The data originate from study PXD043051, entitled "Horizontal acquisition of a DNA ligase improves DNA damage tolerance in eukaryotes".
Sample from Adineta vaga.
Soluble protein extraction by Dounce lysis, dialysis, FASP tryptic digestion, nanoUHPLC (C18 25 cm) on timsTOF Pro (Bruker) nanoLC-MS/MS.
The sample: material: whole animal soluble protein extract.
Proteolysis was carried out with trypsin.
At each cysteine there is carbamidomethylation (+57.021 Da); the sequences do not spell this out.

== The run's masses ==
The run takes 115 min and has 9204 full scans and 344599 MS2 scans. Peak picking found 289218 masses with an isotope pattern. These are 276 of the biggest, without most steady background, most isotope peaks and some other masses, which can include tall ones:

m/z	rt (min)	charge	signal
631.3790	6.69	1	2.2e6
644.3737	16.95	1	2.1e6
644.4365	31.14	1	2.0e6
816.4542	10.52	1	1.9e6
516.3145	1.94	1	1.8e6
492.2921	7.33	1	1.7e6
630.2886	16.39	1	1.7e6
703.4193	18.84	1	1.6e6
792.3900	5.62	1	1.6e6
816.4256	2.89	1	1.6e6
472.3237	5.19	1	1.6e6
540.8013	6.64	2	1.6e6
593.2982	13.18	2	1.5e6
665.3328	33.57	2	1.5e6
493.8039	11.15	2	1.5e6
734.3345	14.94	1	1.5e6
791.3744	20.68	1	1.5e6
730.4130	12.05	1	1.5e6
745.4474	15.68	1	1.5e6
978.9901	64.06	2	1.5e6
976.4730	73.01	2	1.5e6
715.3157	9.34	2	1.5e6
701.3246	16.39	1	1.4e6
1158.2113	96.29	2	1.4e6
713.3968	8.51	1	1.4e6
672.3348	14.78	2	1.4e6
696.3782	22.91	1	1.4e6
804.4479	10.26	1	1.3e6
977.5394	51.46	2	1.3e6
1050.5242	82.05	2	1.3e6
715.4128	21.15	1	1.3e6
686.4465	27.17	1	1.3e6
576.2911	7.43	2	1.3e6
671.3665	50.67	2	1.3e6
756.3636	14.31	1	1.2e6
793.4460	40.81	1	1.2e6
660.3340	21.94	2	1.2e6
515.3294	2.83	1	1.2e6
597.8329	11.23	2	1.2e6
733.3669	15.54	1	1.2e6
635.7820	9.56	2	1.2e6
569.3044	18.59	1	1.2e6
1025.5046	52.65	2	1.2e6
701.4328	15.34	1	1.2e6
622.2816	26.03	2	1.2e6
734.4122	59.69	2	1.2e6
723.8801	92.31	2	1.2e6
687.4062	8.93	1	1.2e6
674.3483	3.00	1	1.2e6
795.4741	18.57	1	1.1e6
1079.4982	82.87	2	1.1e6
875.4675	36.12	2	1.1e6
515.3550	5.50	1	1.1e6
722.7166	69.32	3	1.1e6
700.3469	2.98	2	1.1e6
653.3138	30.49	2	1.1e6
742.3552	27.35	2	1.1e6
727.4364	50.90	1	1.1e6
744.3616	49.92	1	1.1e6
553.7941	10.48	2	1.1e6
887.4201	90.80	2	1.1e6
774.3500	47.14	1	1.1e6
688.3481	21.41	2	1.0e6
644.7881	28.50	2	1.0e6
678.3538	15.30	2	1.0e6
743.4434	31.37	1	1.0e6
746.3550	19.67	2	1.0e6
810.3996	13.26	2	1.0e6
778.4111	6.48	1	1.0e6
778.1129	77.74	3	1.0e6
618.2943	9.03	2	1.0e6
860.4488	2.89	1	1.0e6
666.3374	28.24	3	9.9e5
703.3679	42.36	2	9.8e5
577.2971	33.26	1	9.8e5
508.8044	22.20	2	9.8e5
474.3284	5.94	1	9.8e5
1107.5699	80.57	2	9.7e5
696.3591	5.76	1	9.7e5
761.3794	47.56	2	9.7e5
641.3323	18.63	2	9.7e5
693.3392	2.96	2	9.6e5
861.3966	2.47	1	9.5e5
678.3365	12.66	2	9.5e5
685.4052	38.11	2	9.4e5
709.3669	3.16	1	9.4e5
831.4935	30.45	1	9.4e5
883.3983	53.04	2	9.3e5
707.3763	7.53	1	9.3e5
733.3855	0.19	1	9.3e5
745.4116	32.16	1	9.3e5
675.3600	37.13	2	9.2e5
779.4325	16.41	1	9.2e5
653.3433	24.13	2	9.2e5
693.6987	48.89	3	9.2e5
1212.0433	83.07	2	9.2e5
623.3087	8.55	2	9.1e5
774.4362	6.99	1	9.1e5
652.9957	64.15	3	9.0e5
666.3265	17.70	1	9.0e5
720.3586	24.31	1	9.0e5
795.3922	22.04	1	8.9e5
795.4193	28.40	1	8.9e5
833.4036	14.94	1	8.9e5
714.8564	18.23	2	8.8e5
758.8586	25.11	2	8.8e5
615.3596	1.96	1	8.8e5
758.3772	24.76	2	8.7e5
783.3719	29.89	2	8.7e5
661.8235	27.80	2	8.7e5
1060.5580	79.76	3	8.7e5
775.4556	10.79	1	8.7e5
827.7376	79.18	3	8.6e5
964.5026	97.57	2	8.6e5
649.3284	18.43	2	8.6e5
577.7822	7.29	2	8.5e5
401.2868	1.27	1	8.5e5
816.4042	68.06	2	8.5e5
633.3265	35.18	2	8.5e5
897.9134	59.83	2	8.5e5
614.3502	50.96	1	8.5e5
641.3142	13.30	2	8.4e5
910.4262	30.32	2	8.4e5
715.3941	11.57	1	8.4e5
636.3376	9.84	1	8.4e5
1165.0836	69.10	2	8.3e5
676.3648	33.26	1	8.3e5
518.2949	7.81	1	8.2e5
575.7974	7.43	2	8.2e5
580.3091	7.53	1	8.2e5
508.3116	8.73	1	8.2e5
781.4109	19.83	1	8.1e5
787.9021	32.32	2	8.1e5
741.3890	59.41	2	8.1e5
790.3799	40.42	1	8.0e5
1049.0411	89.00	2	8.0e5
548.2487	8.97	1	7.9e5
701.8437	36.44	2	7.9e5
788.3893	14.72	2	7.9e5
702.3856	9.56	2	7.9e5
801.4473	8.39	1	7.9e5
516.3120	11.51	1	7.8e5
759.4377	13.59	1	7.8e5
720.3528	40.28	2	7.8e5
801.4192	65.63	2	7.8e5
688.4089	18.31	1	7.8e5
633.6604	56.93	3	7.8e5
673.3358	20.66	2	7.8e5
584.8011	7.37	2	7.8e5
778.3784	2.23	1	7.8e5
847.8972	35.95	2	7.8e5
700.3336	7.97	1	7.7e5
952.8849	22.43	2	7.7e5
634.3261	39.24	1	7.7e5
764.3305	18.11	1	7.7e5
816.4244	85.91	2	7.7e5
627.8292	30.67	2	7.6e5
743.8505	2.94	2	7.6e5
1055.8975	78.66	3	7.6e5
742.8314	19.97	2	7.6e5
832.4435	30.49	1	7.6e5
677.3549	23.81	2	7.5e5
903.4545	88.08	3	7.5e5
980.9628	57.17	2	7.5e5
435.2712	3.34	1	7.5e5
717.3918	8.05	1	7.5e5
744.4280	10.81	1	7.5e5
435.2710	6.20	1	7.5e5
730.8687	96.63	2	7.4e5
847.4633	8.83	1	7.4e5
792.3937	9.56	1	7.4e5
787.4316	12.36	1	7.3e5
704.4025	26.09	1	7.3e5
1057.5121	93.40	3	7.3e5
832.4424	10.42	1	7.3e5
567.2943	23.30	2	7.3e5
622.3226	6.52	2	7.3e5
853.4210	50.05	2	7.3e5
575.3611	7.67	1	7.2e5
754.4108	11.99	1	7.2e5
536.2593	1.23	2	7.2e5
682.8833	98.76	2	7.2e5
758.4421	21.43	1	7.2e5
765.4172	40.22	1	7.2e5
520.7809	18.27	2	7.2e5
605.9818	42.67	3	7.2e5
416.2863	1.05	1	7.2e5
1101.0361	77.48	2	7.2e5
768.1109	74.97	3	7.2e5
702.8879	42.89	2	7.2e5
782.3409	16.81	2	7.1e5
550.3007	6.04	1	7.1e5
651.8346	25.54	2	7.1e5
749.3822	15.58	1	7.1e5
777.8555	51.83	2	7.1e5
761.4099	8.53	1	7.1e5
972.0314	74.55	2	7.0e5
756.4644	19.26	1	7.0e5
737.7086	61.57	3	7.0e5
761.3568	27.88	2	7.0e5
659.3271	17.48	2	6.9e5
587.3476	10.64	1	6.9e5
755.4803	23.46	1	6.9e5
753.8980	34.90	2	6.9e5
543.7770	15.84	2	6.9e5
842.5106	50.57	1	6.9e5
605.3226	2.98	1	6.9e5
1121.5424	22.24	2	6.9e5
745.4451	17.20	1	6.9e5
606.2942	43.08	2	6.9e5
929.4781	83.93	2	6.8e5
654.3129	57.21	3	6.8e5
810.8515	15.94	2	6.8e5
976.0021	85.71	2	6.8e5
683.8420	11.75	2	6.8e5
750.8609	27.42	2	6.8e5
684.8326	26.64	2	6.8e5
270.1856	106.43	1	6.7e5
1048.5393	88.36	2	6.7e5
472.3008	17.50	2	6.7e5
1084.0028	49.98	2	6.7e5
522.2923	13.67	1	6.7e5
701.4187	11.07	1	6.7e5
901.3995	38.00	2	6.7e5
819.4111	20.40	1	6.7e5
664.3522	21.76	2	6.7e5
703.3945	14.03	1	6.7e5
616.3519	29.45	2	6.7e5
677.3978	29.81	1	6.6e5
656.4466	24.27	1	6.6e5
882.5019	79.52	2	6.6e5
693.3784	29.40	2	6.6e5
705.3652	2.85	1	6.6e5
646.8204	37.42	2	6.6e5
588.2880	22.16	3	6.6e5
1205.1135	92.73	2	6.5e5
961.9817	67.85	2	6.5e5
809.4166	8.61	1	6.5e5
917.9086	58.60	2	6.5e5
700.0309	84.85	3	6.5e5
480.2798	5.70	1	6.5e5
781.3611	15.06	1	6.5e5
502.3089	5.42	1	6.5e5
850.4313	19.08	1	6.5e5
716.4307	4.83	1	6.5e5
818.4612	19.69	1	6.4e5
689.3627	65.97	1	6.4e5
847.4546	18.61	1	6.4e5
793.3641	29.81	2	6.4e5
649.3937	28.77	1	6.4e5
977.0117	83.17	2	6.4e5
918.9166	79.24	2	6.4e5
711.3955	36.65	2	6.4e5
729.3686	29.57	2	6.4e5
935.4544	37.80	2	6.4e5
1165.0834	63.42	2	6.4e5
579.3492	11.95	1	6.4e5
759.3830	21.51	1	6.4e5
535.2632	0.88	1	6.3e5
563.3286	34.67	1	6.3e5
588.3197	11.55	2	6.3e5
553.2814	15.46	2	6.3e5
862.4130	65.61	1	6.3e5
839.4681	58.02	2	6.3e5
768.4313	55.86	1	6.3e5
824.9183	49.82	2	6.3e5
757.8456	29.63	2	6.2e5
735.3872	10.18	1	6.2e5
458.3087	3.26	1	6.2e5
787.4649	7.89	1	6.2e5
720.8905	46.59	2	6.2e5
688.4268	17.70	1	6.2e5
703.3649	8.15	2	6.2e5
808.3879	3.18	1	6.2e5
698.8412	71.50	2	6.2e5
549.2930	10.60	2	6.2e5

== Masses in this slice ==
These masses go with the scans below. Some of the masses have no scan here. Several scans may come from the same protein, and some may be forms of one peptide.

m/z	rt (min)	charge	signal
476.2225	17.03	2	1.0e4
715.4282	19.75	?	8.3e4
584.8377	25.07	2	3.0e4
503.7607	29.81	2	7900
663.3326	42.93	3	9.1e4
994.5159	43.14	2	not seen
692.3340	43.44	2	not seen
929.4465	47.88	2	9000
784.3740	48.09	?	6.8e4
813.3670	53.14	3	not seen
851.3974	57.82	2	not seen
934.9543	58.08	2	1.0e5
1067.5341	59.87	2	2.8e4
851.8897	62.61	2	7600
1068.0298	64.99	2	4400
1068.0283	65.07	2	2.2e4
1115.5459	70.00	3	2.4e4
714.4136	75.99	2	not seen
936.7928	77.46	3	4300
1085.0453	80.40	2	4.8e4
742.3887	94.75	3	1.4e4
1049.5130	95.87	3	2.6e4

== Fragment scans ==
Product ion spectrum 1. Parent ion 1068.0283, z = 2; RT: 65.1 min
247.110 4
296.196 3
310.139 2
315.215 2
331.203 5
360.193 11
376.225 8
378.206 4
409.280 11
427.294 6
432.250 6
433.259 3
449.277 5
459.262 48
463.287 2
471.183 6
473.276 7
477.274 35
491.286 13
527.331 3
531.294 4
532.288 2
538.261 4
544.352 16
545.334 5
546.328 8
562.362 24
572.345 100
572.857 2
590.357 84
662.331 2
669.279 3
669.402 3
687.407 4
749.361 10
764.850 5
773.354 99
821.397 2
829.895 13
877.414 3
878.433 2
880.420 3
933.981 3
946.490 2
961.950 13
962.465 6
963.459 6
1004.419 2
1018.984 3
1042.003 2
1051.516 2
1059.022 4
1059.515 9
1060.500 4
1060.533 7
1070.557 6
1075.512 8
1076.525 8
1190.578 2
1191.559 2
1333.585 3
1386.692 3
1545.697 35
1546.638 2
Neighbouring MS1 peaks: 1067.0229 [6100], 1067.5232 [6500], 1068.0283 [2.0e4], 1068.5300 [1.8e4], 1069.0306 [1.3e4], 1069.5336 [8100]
Proposed peptide: VLYTIPN(deam)GSNPTGASMNLER
Match confidence: 0.90
Protein: Aminotransferase class I/classII domain-containing protein (XAT740_LOCUS20708, A0A814SF59, Adineta ricciae)
Fragment ions: 572.345 b5-H2O, 773.354 y15++, 590.357 b5, 459.262 b4-H2O, 477.274 b4, 1545.697 y15, 562.362 a5, 491.286 internal LYTI, 829.895 y16++, 961.950 y18++, 749.361 y6, 1059.515 precursor-NH3++, 1076.525 y10 13C, 1075.512 y10, 376.225 b3, 1060.533 b10, 471.183 internal PN(deam)GSN, 449.277 a4, 531.294 y4, 687.407 b6, 1059.022 precursor-H2O++, 538.261 y10++, 877.414 y8, 669.402 b6-H2O, 1386.692 b14, 880.420 y17++, 946.490 b9, 662.331 y5

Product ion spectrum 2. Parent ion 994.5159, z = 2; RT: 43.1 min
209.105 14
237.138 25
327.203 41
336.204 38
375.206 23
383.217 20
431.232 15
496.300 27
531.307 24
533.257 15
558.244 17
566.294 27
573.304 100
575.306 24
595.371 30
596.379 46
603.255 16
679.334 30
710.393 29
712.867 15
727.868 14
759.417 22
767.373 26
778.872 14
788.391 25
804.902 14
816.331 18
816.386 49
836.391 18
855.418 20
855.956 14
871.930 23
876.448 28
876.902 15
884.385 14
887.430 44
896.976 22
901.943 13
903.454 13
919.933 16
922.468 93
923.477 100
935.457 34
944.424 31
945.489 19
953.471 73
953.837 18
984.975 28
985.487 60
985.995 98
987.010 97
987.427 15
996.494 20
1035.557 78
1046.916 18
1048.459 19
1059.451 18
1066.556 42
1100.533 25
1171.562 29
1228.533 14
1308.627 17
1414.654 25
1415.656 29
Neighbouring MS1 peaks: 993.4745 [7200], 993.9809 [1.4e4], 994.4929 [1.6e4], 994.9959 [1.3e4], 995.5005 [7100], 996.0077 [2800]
Proposed peptide: VHVTENSSVLPDDVLAHR
Match confidence: 0.98
Protein: DNA-directed RNA polymerases I and III subunit RPAC1 (BJG266_LOCUS2024, A0A814EKU8, Adineta steineri)
Fragment ions: 573.304 b11-H2O++, 923.477 y8 13C, 985.995 precursor-NH3++, 922.468 y8, 1035.557 y9, 953.471 b9, 1066.556 b10, 336.204 b3, 935.457 b9-H2O, 595.371 y5, 710.393 y6, 876.448 y16++, 496.300 y4, 566.294 b5, 767.373 b7, 237.138 b2, 383.217 y3, 836.391 b8-H2O

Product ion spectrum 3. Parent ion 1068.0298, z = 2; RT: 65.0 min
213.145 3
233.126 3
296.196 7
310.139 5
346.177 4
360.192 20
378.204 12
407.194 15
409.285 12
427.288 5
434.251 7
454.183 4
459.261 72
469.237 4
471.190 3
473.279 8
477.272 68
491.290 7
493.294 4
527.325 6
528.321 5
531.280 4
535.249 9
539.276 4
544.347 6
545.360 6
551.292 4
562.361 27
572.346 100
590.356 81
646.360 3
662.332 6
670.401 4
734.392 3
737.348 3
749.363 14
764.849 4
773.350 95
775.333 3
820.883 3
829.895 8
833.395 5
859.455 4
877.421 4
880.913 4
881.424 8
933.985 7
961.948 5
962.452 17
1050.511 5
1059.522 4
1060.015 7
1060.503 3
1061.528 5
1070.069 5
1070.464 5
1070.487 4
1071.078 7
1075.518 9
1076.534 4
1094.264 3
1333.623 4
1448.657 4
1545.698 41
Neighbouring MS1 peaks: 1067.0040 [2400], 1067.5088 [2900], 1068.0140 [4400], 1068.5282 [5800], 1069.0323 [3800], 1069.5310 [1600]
The same precursor as scan 1 and at about the same time. The peaks in common include scan 1's y5, y6, y8, y10, y15, y15++, y16++ and y18++.
Proposed peptide: VLYTIPN(deam)GSNPTGASMNLER
Match confidence: 0.99
Protein: Aminotransferase class I/classII domain-containing protein (XAT740_LOCUS20708, A0A814SF59, Adineta ricciae)
Fragment ions: 572.346 b5-H2O, 773.350 y15++, 590.356 b5, 459.261 b4-H2O, 477.272 b4, 1545.698 y15, 562.361 a5, 360.192 internal LYT-H2O, 749.363 y6, 378.204 internal LYT, 1075.518 y10, 829.895 y16++, 491.290 internal LYTI, 662.332 y5, 961.948 y18++, 877.421 y8, 859.455 b8, 764.849 y15-NH3++, 1333.623 y13, 1059.522 precursor-NH3++, 1448.657 y14, 820.883 y16-H2O++

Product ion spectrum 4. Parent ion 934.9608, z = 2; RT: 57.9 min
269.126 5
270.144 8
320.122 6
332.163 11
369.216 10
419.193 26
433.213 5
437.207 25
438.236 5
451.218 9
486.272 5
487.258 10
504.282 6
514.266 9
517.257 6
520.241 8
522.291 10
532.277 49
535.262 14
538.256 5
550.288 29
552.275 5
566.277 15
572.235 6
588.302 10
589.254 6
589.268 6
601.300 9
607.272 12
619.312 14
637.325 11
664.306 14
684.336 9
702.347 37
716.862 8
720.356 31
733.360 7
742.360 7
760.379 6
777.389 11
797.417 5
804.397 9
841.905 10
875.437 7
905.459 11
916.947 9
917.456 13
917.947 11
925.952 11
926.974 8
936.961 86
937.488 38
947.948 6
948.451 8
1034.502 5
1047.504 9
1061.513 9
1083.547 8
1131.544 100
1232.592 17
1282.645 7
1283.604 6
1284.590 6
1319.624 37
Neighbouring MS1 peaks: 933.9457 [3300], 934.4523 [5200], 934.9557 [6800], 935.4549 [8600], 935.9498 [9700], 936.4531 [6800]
Proposed peptide: VSYSISTPEQIETGMAR
Match confidence: 0.99
Protein: Aminotransferase class I/classII domain-containing protein (XAT740_LOCUS20708, A0A814SF59, Adineta ricciae)
Fragment ions: 1131.544 y10, 532.277 b5-H2O, 1319.624 y12, 720.356 b7-H2O, 550.288 b5, 419.193 b4-H2O, 437.207 b4, 1232.592 y11, 566.277 y10++, 535.262 y5, 619.312 b6-H2O, 664.306 y6, 332.163 b3-H2O, 637.325 b6, 777.389 y7, 925.952 precursor-H2O++, 905.459 y8, 841.905 y15++, 522.291 a5, 451.218 internal SYSI, 716.862 y13++, 760.379 y14++, 517.257 y5-H2O, 1034.502 y9

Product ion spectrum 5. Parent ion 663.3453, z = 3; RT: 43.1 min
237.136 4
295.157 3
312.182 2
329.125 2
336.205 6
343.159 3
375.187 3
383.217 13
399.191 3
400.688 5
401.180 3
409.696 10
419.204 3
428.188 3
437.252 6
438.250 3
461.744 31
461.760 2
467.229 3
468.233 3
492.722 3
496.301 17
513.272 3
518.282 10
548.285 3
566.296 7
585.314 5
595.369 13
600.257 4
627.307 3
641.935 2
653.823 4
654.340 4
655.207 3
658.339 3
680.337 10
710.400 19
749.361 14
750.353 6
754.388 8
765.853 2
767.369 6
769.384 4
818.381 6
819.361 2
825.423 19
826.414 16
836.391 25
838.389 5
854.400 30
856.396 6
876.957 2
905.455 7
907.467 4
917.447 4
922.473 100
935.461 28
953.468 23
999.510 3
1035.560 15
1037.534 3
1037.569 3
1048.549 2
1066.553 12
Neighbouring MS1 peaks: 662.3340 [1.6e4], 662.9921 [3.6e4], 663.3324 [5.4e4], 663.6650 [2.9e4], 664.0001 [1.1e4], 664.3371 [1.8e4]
The same neutral mass as scan 2, in a different charge state and at about the same time. The peaks in common include that scan's b9, b10, y3, y4, y5, y6, y8 and y9.
Proposed peptide: VHVTENSSVLPDDVLAHR
Match confidence: 0.98
Protein: DNA-directed RNA polymerases I and III subunit RPAC1 (BJG266_LOCUS2024, A0A814EKU8, Adineta steineri)
Fragment ions: 922.473 y8, 461.744 y8++, 854.400 b8, 935.461 b9-H2O, 836.391 b8-H2O, 953.468 b9, 825.423 y7, 710.400 y6, 496.301 y4, 1035.560 y9, 749.361 b7-H2O, 383.217 y3, 595.369 y5, 1066.553 b10, 680.337 b6, 518.282 y9++, 905.455 y8-NH3, 566.296 b5, 336.205 b3, 767.369 b7, 437.252 b4, 750.353 b7-NH3, 237.136 b2, 907.467 b17++, 375.187 b7-H2O++, 548.285 b5-H2O, 468.233 b9-H2O++, 295.157 y2-NH3, 467.229 internal HVTE, 312.182 y2, 1048.549 b10-H2O

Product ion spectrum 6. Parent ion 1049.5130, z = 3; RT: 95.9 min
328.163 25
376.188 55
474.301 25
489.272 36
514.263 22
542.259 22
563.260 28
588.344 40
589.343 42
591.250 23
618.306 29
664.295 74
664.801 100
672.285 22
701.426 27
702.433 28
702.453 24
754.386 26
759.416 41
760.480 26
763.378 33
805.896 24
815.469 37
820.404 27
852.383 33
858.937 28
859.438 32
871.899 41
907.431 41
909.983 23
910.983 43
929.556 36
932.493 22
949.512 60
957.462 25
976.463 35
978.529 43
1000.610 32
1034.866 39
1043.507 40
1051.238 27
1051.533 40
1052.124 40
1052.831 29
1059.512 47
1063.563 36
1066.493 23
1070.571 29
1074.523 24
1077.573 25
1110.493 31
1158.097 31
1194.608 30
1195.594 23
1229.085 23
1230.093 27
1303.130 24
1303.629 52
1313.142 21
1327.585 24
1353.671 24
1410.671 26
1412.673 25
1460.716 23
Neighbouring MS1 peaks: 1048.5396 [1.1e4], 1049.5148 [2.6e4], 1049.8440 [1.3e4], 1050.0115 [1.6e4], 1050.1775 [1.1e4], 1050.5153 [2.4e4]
Proposed peptide: VFELILN(deam)YAEPILVDSPCYSGSLDCLR selected as M+2
Match confidence: 0.70
Other contenders: VFELILNYAEPILVDSPCYSGSLDCLR selected as M+3 0.20
Deamidation and a 13C precursor both add about 1 Da.
Protein: Aminotransferase class I/classII domain-containing protein (XAT740_LOCUS20708, A0A814SF59, Adineta ricciae)
Fragment ions for the first candidate: 664.801 y11++ 13C, 664.295 y11++, 376.188 b3, 907.431 y8, 489.272 b4, 976.463 y17++, 763.378 y6, 563.260 y4, 820.404 y7, 1327.585 y11

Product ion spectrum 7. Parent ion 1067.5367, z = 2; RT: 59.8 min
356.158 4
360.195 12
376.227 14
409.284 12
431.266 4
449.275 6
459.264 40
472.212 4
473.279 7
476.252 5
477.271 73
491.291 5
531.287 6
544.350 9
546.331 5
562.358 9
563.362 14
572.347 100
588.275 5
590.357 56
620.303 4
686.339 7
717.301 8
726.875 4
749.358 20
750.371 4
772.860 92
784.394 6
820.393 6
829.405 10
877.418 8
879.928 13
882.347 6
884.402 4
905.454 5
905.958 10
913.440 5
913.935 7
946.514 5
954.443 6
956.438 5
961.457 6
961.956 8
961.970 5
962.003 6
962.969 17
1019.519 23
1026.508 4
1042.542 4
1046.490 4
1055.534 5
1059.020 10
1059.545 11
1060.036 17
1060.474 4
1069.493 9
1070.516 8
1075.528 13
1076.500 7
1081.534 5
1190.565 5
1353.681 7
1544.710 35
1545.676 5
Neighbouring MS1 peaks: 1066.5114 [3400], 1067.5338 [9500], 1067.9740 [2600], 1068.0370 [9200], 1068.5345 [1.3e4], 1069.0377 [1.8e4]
Relative to scan 1, this peptide measures about 0.98 Da lighter. The peaks in common include that scan's b3, b4, b5, y4, y6, y8 and y10. Shifted by that mass, divided by the ion's charge: that scan's b10 to 1059.545, y15 to 1544.710, y15++ to 772.860, y16++ to 829.405, y17++ to 879.928.
Proposed peptide: VLYTIPNGSNPTGASMNLER
Match confidence: 0.90
Protein: Aminotransferase class I/classII domain-containing protein (XAT740_LOCUS20708, A0A814SF59, Adineta ricciae)
Fragment ions: 572.347 b5-H2O, 772.860 y15++, 477.271 b4, 590.357 b5, 459.264 b4-H2O, 1544.710 y15, 749.358 y6, 376.227 b3, 1075.528 y10, 879.928 y17++, 1059.545 b10, 829.405 y16++, 1059.020 precursor-NH3++, 562.358 a5, 877.418 y8, 961.956 y18++ 13C, 531.287 y4, 449.275 a4, 961.457 y18++, 820.393 y7, 356.158 internal PNGS

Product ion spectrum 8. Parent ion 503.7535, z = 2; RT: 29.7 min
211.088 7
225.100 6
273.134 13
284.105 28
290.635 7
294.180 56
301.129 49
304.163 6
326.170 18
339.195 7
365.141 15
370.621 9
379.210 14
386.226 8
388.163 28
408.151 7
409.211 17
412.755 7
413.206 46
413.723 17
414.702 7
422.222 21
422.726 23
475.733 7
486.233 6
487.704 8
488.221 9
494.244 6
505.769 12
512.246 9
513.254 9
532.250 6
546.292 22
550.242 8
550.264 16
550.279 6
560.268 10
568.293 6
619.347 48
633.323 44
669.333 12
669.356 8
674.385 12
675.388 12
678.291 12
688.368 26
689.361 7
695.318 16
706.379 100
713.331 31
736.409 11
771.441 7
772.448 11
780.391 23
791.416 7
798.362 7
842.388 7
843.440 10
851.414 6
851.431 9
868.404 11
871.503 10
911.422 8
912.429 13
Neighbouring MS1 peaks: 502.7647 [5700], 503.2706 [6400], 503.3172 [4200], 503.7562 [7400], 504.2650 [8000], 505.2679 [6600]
Proposed peptide: YHSPIDFK
Match confidence: 0.99
Protein: Aminotransferase class I/classII domain-containing protein (XAT740_LOCUS20708, A0A814SF59, Adineta ricciae)
Fragment ions: 706.379 y6, 294.180 y2, 301.129 b2, 619.347 y5, 413.206 internal SPID, 713.331 b6, 388.163 b3, 688.368 y6-H2O, 422.726 y7++ 13C, 422.222 y7++, 326.170 internal PID, 409.211 y3, 695.318 b6-H2O, 273.134 a2, 843.440 y7, 842.388 b7-H2O, 225.100 internal HS

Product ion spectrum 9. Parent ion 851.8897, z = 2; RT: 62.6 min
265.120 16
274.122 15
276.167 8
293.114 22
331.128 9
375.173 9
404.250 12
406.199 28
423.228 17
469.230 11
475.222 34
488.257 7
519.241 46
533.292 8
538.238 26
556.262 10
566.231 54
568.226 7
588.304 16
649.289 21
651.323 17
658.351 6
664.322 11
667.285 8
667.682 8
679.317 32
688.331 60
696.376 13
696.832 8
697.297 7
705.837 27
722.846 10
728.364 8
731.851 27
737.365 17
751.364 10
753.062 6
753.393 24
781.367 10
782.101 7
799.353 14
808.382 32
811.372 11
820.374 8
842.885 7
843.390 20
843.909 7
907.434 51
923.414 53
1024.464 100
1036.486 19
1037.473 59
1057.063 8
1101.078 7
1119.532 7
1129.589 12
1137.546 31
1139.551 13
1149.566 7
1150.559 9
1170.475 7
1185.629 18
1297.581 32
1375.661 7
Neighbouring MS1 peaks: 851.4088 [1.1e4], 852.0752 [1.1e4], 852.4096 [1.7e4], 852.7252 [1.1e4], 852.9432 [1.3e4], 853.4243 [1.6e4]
Proposed peptide: YELCITN(deam)GSMEGLSK
Match confidence: 0.99
Protein: Aminotransferase class I/classII domain-containing protein (XAT740_LOCUS20708, A0A814SF59, Adineta ricciae)
Fragment ions: 1024.464 y10, 566.231 b4, 923.414 y9, 808.382 y8, 1297.581 y12, 679.317 b5, 1137.546 y11, 406.199 b3, 705.837 y13++, 293.114 b2, 649.289 y12++, 843.390 precursor-NH3++, 265.120 a2, 274.122 internal LC, 404.250 y4, 664.322 y6, 751.364 y7, 375.173 internal CIT, 696.832 y13-H2O++, 533.292 y5, 1119.532 y11-H2O, 488.257 internal LCIT, 842.885 precursor-H2O++, 1170.475 b10

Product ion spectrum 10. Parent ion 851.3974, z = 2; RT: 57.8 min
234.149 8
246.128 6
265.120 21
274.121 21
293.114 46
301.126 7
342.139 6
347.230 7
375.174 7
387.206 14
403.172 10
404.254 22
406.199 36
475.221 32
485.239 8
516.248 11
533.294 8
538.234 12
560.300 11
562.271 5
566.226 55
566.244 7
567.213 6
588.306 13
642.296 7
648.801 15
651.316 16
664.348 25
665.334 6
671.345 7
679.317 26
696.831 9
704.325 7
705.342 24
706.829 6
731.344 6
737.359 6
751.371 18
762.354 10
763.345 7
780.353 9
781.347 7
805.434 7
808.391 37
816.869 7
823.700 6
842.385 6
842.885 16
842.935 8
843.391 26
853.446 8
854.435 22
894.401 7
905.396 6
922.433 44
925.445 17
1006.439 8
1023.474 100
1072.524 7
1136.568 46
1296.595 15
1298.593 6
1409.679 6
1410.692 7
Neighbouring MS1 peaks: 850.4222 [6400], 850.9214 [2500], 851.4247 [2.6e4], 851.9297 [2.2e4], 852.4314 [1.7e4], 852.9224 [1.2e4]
Compared with scan 9, the neutral mass is about 0.98 Da lighter. The peaks in common include that scan's b2, b3, b4, b5, y4, y5, y7 and y8. Moved by the same mass, divided by the ion's charge: that scan's y9 to 922.433, y10 to 1023.474, y11 to 1136.568, y12 to 1296.595, y12++ to 648.801.
Proposed peptide: YELCITNGSMEGLSK
Match confidence: 0.99
Protein: Aminotransferase class I/classII domain-containing protein (XAT740_LOCUS20708, A0A814SF59, Adineta ricciae)
Fragment ions: 1023.474 y10, 566.226 b4, 1136.568 y11, 293.114 b2, 922.433 y9, 808.391 y8, 406.199 b3, 843.391 precursor-NH3++ 13C, 679.317 b5, 705.342 y13++, 404.254 y4, 265.120 a2, 274.121 internal LC, 751.371 y7, 651.316 a5, 842.885 precursor-NH3++, 648.801 y12++, 1296.595 y12, 387.206 internal LCI, 538.234 a4, 516.248 internal ELCI, 762.354 b6-H2O, 780.353 b6, 696.831 y13-NH3++, 234.149 y2, 533.294 y5, 1006.439 y10-NH3, 347.230 y3, 1410.692 y13 13C, 894.401 b7, 905.396 y9-NH3, 246.128 internal LC-CO, 842.385 precursor-H2O++, 1409.679 y13

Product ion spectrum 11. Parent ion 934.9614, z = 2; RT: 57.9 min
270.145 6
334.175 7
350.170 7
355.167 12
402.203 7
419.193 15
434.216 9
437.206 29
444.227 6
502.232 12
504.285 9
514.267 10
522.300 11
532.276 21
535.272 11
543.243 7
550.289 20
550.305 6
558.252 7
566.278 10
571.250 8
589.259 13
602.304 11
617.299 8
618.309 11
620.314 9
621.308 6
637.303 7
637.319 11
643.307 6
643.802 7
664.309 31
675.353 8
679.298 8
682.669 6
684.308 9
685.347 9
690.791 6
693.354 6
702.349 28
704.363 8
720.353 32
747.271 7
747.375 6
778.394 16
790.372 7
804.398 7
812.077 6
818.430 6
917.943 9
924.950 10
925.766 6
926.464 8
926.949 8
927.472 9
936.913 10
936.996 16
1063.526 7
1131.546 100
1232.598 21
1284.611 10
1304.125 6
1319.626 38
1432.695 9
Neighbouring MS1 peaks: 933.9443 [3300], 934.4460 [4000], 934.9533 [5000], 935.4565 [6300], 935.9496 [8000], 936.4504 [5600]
Same precursor as scan 4 and at about the same time. Recurring here: scan 4's b5, b6, y5, y6, y10, y10++, y11 and y12.
Proposed peptide: VSYSISTPEQIETGMAR
Match confidence: 0.99
Protein: Aminotransferase class I/classII domain-containing protein (XAT740_LOCUS20708, A0A814SF59, Adineta ricciae)
Fragment ions: 1131.546 y10, 1319.626 y12, 720.353 b7-H2O, 664.309 y6, 437.206 b4, 1232.598 y11, 532.276 b5-H2O, 550.289 b5, 419.193 b4-H2O, 637.319 b6, 535.272 y5, 566.278 y10++, 1432.695 y13, 434.216 y4, 350.170 b3, 444.227 y8-H2O++

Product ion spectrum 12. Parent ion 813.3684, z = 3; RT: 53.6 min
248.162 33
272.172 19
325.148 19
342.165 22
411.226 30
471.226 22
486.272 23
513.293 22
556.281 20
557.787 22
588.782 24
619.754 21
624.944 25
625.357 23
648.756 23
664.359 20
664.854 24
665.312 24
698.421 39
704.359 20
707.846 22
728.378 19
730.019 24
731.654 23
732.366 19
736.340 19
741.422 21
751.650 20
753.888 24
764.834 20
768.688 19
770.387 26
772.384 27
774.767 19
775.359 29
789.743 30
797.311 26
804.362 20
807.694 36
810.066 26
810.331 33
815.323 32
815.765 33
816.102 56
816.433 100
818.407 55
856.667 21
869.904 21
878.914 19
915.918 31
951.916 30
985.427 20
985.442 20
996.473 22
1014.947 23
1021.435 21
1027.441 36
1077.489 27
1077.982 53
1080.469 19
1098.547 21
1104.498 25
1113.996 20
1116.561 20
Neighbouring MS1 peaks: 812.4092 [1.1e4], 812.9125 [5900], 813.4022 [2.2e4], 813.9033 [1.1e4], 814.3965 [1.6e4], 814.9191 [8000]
Proposed peptide: none found

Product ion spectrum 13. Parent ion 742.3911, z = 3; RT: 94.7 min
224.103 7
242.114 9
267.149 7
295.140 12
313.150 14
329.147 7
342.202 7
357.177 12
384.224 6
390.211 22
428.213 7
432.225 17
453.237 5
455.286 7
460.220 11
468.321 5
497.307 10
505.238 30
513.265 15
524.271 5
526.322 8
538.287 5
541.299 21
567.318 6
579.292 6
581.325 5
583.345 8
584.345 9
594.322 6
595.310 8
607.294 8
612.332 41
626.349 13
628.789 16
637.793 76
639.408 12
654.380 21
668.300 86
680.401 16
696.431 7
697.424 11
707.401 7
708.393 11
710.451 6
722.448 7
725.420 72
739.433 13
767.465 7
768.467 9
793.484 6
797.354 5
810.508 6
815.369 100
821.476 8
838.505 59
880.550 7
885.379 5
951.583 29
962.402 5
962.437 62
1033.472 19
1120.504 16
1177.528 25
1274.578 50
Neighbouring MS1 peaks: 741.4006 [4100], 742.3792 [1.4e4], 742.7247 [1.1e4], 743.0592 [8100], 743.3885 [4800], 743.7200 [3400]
Proposed peptide: ALAQEVLLLPGSAFFYDQS(fo)K
Match confidence: 0.85
Protein: Aminotransferase class I/classII domain-containing protein (XAT740_LOCUS20708, A0A814SF59, Adineta ricciae)
Fragment ions: 815.369 y6, 668.300 y5, 637.793 y11++, 725.420 b7, 962.437 y7, 838.505 b8, 1274.578 y11, 612.332 b6, 505.238 y4, 951.583 b9, 1177.528 y10, 1033.472 y8, 1120.504 y9, 628.789 y11-H2O++, 513.265 b5, 357.177 internal QEV, 708.393 b7-NH3, 460.220 internal PGSAF, 697.424 a7, 584.345 a6, 242.114 internal PGS, 821.476 b8-NH3, 595.310 b6-NH3, 607.294 internal PGSAFF, 342.202 internal EVL, 707.401 b7-H2O, 224.103 internal PGS-H2O, 455.286 internal EVLL, 329.147 internal AQE, 384.224 b4, 594.322 b6-H2O, 797.354 y6-H2O

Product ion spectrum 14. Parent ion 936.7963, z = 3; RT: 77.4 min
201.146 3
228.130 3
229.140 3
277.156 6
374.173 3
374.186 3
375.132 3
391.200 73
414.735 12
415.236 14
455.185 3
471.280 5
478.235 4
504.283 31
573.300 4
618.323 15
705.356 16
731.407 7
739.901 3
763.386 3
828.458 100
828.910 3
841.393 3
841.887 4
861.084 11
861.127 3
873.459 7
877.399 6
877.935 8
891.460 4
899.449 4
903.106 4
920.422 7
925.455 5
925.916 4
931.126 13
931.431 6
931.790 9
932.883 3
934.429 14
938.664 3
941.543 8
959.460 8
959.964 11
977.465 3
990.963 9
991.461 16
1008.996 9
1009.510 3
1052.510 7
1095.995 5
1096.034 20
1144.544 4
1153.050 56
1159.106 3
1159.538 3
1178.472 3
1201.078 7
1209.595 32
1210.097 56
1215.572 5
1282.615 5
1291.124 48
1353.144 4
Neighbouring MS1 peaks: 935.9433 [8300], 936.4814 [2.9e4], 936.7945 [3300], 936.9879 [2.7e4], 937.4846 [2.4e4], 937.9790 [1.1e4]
Proposed peptide: NLYINSSVYTEHMEWIPIGNQATK
Match confidence: 0.99
Protein: DNA-directed RNA polymerases I and III subunit RPAC1 (BJG266_LOCUS2024, A0A814EKU8, Adineta steineri)
Fragment ions: 828.458 y8, 391.200 b3, 1153.050 y20++, 1210.097 y21++ 13C, 1291.124 y22++, 1209.595 y21++, 504.283 b4, 1096.034 b18++, 991.461 b16++ 13C, 705.356 b6, 618.323 b5, 934.429 b15++, 931.126 precursor-NH3+++, 414.735 y8++, 959.964 y16++ 13C, 861.084 y22+++, 990.963 b16++, 1008.996 y17++, 941.543 y9, 959.460 y16++, 877.935 y15++, 873.459 b8-H2O, 1052.510 y18++, 731.407 y7, 1201.078 y21-NH3++, 277.156 internal LY, 1282.615 y22-NH3++, 471.280 y9++, 891.460 b8, 925.916 b15-NH3++, 1144.544 y20-NH3++, 374.173 b3-NH3, 841.393 b14++, 228.130 b2

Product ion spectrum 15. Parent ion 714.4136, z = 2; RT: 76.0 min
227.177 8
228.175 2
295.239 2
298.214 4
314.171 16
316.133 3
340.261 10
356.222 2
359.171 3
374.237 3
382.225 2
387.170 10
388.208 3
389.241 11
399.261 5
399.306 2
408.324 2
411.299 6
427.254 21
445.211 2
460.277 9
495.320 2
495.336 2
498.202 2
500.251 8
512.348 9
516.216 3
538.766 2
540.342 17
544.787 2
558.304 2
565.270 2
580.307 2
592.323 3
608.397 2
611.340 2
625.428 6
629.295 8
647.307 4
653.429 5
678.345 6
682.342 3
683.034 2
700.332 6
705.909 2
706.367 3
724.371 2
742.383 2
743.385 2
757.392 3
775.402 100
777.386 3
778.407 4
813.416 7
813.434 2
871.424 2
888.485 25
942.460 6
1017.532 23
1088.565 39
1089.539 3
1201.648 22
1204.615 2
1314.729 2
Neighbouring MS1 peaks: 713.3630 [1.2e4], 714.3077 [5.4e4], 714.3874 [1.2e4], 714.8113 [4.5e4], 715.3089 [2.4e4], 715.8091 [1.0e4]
Proposed peptide: ILIAELPSMAIEK
Match confidence: 0.99
Protein: DNA-directed RNA polymerases I and III subunit RPAC1 (BJG266_LOCUS2024, A0A814EKU8, Adineta steineri)
Fragment ions: 775.402 y7, 1088.565 y10, 888.485 y8, 1017.532 y9, 1201.648 y11, 427.254 internal LIAE, 540.342 b5, 314.171 internal IAE, 389.241 y3, 387.170 internal PSMA, 340.261 b3, 512.348 a5, 460.277 y4, 629.295 internal PSMAIE, 227.177 b2, 500.251 internal PSMAI, 678.345 y6, 625.428 a6, 411.299 b4, 653.429 b6, 298.214 internal LIA, 757.392 y7-H2O, 388.208 y7++, 316.133 internal PSM, 592.323 y11-H2O++, 544.787 y10++, 705.909 precursor-NH3++, 1314.729 y12, 445.211 internal MAIE

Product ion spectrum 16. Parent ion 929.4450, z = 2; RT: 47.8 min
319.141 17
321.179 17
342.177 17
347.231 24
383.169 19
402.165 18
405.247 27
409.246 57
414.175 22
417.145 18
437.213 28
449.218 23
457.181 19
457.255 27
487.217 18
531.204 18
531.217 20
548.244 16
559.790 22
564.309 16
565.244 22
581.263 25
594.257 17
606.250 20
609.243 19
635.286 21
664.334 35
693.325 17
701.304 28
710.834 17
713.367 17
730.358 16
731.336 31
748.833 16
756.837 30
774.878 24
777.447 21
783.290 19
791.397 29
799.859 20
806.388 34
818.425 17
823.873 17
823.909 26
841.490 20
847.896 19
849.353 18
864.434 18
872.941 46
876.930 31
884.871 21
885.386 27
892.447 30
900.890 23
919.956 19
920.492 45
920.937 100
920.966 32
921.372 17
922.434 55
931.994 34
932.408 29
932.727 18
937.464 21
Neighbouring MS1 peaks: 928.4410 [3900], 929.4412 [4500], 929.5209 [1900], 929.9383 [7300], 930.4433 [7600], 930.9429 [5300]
Compared with scan 10, this peptide measures about 156.10 Da heavier. Recurring here: scan 10's y3 and y9. Shifted by that mass: that scan's b2 to 449.218 (b3 here).
Proposed peptide: RYELCITNGSMEGLSK
Match confidence: 0.90
Protein: Aminotransferase class I/classII domain-containing protein (XAT740_LOCUS20708, A0A814SF59, Adineta ricciae)
Fragment ions: 920.937 precursor-NH3++, 922.434 y9, 664.334 y6, 347.231 y3, 449.218 b3, 559.790 y11-H2O++

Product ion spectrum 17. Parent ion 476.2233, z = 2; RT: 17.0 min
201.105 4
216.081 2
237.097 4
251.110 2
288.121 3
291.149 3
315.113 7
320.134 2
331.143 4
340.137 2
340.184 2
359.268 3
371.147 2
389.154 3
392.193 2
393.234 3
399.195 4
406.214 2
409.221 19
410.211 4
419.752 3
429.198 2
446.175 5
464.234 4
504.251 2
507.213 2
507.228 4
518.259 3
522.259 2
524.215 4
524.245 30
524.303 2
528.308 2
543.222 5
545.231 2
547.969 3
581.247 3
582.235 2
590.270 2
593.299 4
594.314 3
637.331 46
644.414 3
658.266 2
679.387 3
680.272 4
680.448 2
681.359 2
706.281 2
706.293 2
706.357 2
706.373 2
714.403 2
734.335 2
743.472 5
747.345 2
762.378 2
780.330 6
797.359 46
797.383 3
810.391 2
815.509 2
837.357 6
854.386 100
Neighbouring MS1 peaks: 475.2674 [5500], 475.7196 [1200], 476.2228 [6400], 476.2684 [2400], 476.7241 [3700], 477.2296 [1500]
Proposed peptide: PGCIDYAR
Match confidence: 0.99
Protein: Aminotransferase class I/classII domain-containing protein (XAT740_LOCUS20708, A0A814SF59, Adineta ricciae)
Fragment ions: 854.386 y7, 637.331 y5, 797.359 y6, 524.245 y4, 409.221 y3, 315.113 b3, 780.330 y6-NH3, 837.357 y7-NH3, 543.222 b5, 331.143 internal GCI, 507.213 y4-NH3, 706.281 b6, 392.193 y3-NH3

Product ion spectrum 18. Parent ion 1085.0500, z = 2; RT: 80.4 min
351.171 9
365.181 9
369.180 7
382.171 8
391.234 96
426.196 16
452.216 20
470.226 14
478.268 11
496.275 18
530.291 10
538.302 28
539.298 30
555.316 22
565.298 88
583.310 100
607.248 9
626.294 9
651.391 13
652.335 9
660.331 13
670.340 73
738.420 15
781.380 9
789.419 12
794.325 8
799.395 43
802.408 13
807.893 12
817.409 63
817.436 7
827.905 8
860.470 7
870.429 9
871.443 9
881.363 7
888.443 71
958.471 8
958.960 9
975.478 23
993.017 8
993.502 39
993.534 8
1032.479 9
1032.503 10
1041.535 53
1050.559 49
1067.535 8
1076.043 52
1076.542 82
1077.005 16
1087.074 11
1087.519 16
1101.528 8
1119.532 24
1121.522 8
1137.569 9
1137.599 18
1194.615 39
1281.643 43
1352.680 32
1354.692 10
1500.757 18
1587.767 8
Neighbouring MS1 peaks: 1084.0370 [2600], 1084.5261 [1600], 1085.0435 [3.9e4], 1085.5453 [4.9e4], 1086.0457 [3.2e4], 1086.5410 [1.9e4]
Proposed peptide: SPPSTISFASGSPNTSLFPFK
Match confidence: 0.99
Protein: Aminotransferase class I/classII domain-containing protein (XAT740_LOCUS20708, A0A814SF59, Adineta ricciae)
Fragment ions: 583.310 b6, 391.234 y3, 565.298 b6-H2O, 1076.542 precursor-NH3++, 670.340 b7, 888.443 b9, 817.409 b8, 1041.535 y20++, 1076.043 precursor-H2O++, 1050.559 y9, 1281.643 y12, 799.395 b8-H2O, 1194.615 y11, 1352.680 y13, 538.302 y4, 1119.532 b12, 975.478 b10, 555.316 a6, 452.216 b5-H2O, 1137.599 y10, 496.275 internal PPSTI, 738.420 y6, 470.226 b5, 651.391 y5, 660.331 internal PNTSLF, 789.419 a8, 1032.503 b11, 351.171 b4-H2O, 652.335 b7-H2O, 870.429 b9-H2O, 993.017 y19++, 1101.528 b12-H2O, 369.180 b4

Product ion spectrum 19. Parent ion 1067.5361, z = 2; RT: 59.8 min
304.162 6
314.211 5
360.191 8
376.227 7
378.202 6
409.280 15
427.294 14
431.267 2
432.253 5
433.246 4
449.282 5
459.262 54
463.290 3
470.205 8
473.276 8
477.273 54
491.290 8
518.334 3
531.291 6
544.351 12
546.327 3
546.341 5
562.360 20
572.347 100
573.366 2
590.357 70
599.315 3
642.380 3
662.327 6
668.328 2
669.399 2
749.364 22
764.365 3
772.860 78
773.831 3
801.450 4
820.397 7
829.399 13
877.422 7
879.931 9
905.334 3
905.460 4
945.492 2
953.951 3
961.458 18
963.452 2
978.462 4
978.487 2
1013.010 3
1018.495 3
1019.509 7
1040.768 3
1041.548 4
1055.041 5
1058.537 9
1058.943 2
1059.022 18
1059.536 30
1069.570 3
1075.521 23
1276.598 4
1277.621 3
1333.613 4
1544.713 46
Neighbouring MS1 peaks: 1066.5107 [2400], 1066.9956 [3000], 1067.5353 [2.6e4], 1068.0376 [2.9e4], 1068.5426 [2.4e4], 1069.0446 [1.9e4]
The same precursor as scan 7 and at about the same time. Shared peaks include that scan's y7, y8, y10, y15, y15++, y16++, y17++ and y18++.
Proposed peptide: VLYTIPNGSNPTGASMNLER
Match confidence: 0.99
Protein: Aminotransferase class I/classII domain-containing protein (XAT740_LOCUS20708, A0A814SF59, Adineta ricciae)
Fragment ions: 572.347 b5-H2O, 772.860 y15++, 590.357 b5, 459.262 b4-H2O, 477.273 b4, 1544.713 y15, 1059.536 b10, 1075.521 y10, 749.364 y6, 562.360 a5, 1059.022 precursor-NH3++, 961.458 y18++, 829.399 y16++, 1058.537 precursor-H2O++, 879.931 y17++, 491.290 internal LYTI, 360.191 internal LYT-H2O, 877.422 y8, 820.397 y7, 376.227 b3, 662.327 y5, 378.202 internal LYT, 304.162 y2, 531.291 y4, 801.450 b7, 1276.598 y12, 978.462 y9, 1041.548 b10-H2O, 1333.613 y13, 945.492 b9, 669.399 b6-H2O

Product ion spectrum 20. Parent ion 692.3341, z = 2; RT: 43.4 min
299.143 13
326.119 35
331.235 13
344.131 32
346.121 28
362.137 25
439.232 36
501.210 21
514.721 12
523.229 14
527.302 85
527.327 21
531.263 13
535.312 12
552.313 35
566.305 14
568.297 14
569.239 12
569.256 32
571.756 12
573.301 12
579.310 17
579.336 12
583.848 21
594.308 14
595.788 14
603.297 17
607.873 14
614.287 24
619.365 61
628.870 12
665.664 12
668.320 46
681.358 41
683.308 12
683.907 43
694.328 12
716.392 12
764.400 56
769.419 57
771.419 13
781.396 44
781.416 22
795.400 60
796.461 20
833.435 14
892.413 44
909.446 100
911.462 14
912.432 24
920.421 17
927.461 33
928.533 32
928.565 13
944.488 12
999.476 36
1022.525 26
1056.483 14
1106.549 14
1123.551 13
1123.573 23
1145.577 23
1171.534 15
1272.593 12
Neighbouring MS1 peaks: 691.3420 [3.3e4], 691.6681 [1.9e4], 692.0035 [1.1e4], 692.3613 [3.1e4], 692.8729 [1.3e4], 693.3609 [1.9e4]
Proposed peptide: none found

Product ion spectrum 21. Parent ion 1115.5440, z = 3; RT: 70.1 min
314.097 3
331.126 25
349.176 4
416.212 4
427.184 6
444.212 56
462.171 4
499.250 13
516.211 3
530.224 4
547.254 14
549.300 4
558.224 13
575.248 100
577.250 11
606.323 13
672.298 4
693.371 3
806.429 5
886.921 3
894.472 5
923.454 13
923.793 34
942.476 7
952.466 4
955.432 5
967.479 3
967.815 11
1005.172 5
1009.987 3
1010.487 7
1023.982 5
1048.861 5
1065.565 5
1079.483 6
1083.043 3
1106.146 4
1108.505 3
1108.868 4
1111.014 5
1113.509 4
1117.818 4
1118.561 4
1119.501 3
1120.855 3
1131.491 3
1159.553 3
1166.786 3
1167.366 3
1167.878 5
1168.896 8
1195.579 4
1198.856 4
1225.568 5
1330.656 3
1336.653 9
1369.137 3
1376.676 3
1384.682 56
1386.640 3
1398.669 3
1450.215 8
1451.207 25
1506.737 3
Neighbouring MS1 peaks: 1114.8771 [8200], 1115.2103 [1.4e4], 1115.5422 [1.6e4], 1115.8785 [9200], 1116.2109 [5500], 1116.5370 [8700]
Proposed peptide: no peptide assigned

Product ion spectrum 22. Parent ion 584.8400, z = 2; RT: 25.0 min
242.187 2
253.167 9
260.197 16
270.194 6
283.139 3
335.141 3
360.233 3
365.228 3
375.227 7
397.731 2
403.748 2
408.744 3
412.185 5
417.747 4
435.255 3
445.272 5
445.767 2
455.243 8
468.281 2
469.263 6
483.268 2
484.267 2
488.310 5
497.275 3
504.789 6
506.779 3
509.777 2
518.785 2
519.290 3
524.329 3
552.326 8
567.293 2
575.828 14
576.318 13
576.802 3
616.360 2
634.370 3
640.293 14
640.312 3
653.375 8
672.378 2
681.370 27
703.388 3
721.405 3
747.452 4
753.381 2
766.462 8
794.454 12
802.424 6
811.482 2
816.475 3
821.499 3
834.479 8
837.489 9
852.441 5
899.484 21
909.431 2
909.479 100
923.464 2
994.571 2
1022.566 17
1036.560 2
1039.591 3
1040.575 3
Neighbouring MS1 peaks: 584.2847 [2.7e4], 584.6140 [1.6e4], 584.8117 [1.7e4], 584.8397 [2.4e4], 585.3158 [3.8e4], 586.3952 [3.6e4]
Proposed peptide: LRPGQEIDLK
Match confidence: 0.99
Protein: DNA-directed RNA polymerases I and III subunit RPAC1 (BJG266_LOCUS2024, A0A814EKU8, Adineta steineri)
Fragment ions: 909.479 b8, 681.370 b6, 899.484 y8, 1022.566 b9, 260.197 y2, 575.828 precursor-H2O++, 640.293 internal PGQEID, 794.454 b7, 253.167 b2-NH3, 552.326 b5, 653.375 a6, 766.462 a7, 455.243 b8++, 375.227 y3, 270.194 b2, 802.424 y7, 488.310 y4, 412.185 internal PGQE, 283.139 internal PGQ, 524.329 a5, 519.290 y9-H2O++, 397.731 b7++, 994.571 a9, 242.187 y2-H2O

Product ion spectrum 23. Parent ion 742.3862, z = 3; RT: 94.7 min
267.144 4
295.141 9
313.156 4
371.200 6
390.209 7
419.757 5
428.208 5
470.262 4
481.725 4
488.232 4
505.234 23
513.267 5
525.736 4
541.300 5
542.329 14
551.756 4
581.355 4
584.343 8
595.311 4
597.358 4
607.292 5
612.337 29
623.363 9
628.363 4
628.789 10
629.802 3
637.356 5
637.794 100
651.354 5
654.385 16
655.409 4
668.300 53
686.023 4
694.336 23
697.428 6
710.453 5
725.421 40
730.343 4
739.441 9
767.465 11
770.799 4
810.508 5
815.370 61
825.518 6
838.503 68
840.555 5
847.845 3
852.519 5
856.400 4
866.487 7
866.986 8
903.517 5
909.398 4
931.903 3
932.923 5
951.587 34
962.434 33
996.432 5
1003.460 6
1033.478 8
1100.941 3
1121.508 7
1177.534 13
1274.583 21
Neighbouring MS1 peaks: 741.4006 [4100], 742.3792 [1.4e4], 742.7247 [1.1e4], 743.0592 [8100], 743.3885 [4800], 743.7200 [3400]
Same precursor as scan 13 and at about the same time. Shared peaks include scan 13's y4, y5, y6, y7, y8, y10, y11 and y11++.
Proposed peptide: ALAQEVLLLPGSAFFYDQS(fo)K
Match confidence: 0.80
Other contenders: ALAQEVLLLPGSAFFYDQSK(fo) 0.05
The peaks do not settle the modification site.
Protein: Aminotransferase class I/classII domain-containing protein (XAT740_LOCUS20708, A0A814SF59, Adineta ricciae)
Fragment ions for the first candidate: 637.794 y11++, 838.503 b8, 815.370 y6, 668.300 y5, 725.421 b7, 951.587 b9, 962.434 y7, 612.337 b6, 505.234 y4, 694.336 y12++, 1274.583 y11, 1177.534 y10, 628.789 y11-H2O++, 584.343 a6, 1033.478 y8, 390.209 y3, 697.428 a7, 607.292 internal PGSAFF, 513.267 b5, 595.311 b6-NH3, 481.725 y7++, 470.262 internal QEVL, 551.756 y9-H2O++, 313.156 internal PGSA

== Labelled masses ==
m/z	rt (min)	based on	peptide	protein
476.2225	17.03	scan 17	PGCIDYAR	Aminotransferase class I/classII domain-containing protein (A0A814SF59)
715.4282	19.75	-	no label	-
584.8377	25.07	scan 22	LRPGQEIDLK	DNA-directed RNA polymerases I and III subunit RPAC1 (A0A814EKU8)
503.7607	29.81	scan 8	YHSPIDFK	Aminotransferase class I/classII domain-containing protein (A0A814SF59)
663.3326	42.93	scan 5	VHVTENSSVLPDDVLAHR	DNA-directed RNA polymerases I and III subunit RPAC1 (A0A814EKU8)
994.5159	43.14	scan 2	VHVTENSSVLPDDVLAHR	DNA-directed RNA polymerases I and III subunit RPAC1 (A0A814EKU8)
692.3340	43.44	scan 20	no label	-
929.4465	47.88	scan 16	RYELCITNGSMEGLSK	Aminotransferase class I/classII domain-containing protein (A0A814SF59)
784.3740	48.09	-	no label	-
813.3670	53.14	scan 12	no label	-
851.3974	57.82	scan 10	YELCITNGSMEGLSK	Aminotransferase class I/classII domain-containing protein (A0A814SF59)
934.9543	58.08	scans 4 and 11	VSYSISTPEQIETGMAR	Aminotransferase class I/classII domain-containing protein (A0A814SF59)
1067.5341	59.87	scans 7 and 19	VLYTIPNGSNPTGASMNLER	Aminotransferase class I/classII domain-containing protein (A0A814SF59)
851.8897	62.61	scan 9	YELCITN(deam)GSMEGLSK	Aminotransferase class I/classII domain-containing protein (A0A814SF59)
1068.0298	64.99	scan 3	VLYTIPN(deam)GSNPTGASMNLER	Aminotransferase class I/classII domain-containing protein (A0A814SF59)
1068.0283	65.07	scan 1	VLYTIPN(deam)GSNPTGASMNLER	Aminotransferase class I/classII domain-containing protein (A0A814SF59)
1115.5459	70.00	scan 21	no label	-
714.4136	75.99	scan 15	ILIAELPSMAIEK	DNA-directed RNA polymerases I and III subunit RPAC1 (A0A814EKU8)
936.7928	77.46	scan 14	NLYINSSVYTEHMEWIPIGNQATK	DNA-directed RNA polymerases I and III subunit RPAC1 (A0A814EKU8)
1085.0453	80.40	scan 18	SPPSTISFASGSPNTSLFPFK	Aminotransferase class I/classII domain-containing protein (A0A814SF59)
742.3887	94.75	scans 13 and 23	ALAQEVLLLPGSAFFYDQS(fo)K	Aminotransferase class I/classII domain-containing protein (A0A814SF59)
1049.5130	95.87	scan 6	VFELILN(deam)YAEPILVDSPCYSGSLDCLR selected as M+2 (uncertain)	Aminotransferase class I/classII domain-containing protein (A0A814SF59)

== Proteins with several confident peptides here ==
- Scans 1, 3, 4, 6, 7, 8, 9, 10, 11, 13, 16, 17, 18, 19 and 23: 9 peptides of Aminotransferase class I/classII domain-containing protein (XAT740_LOCUS20708, A0A814SF59, Adineta ricciae). These scans cover residues 181-188, 212-232, 277-327, 364-383, 544-563 and 570-586 of its 597 residues.
- Scans 2, 5, 14, 15 and 22: 4 peptides of DNA-directed RNA polymerases I and III subunit RPAC1 (BJG266_LOCUS2024, A0A814EKU8, Adineta steineri). These scans cover residues 73-103, 155-178 and 196-205 of its 341 residues.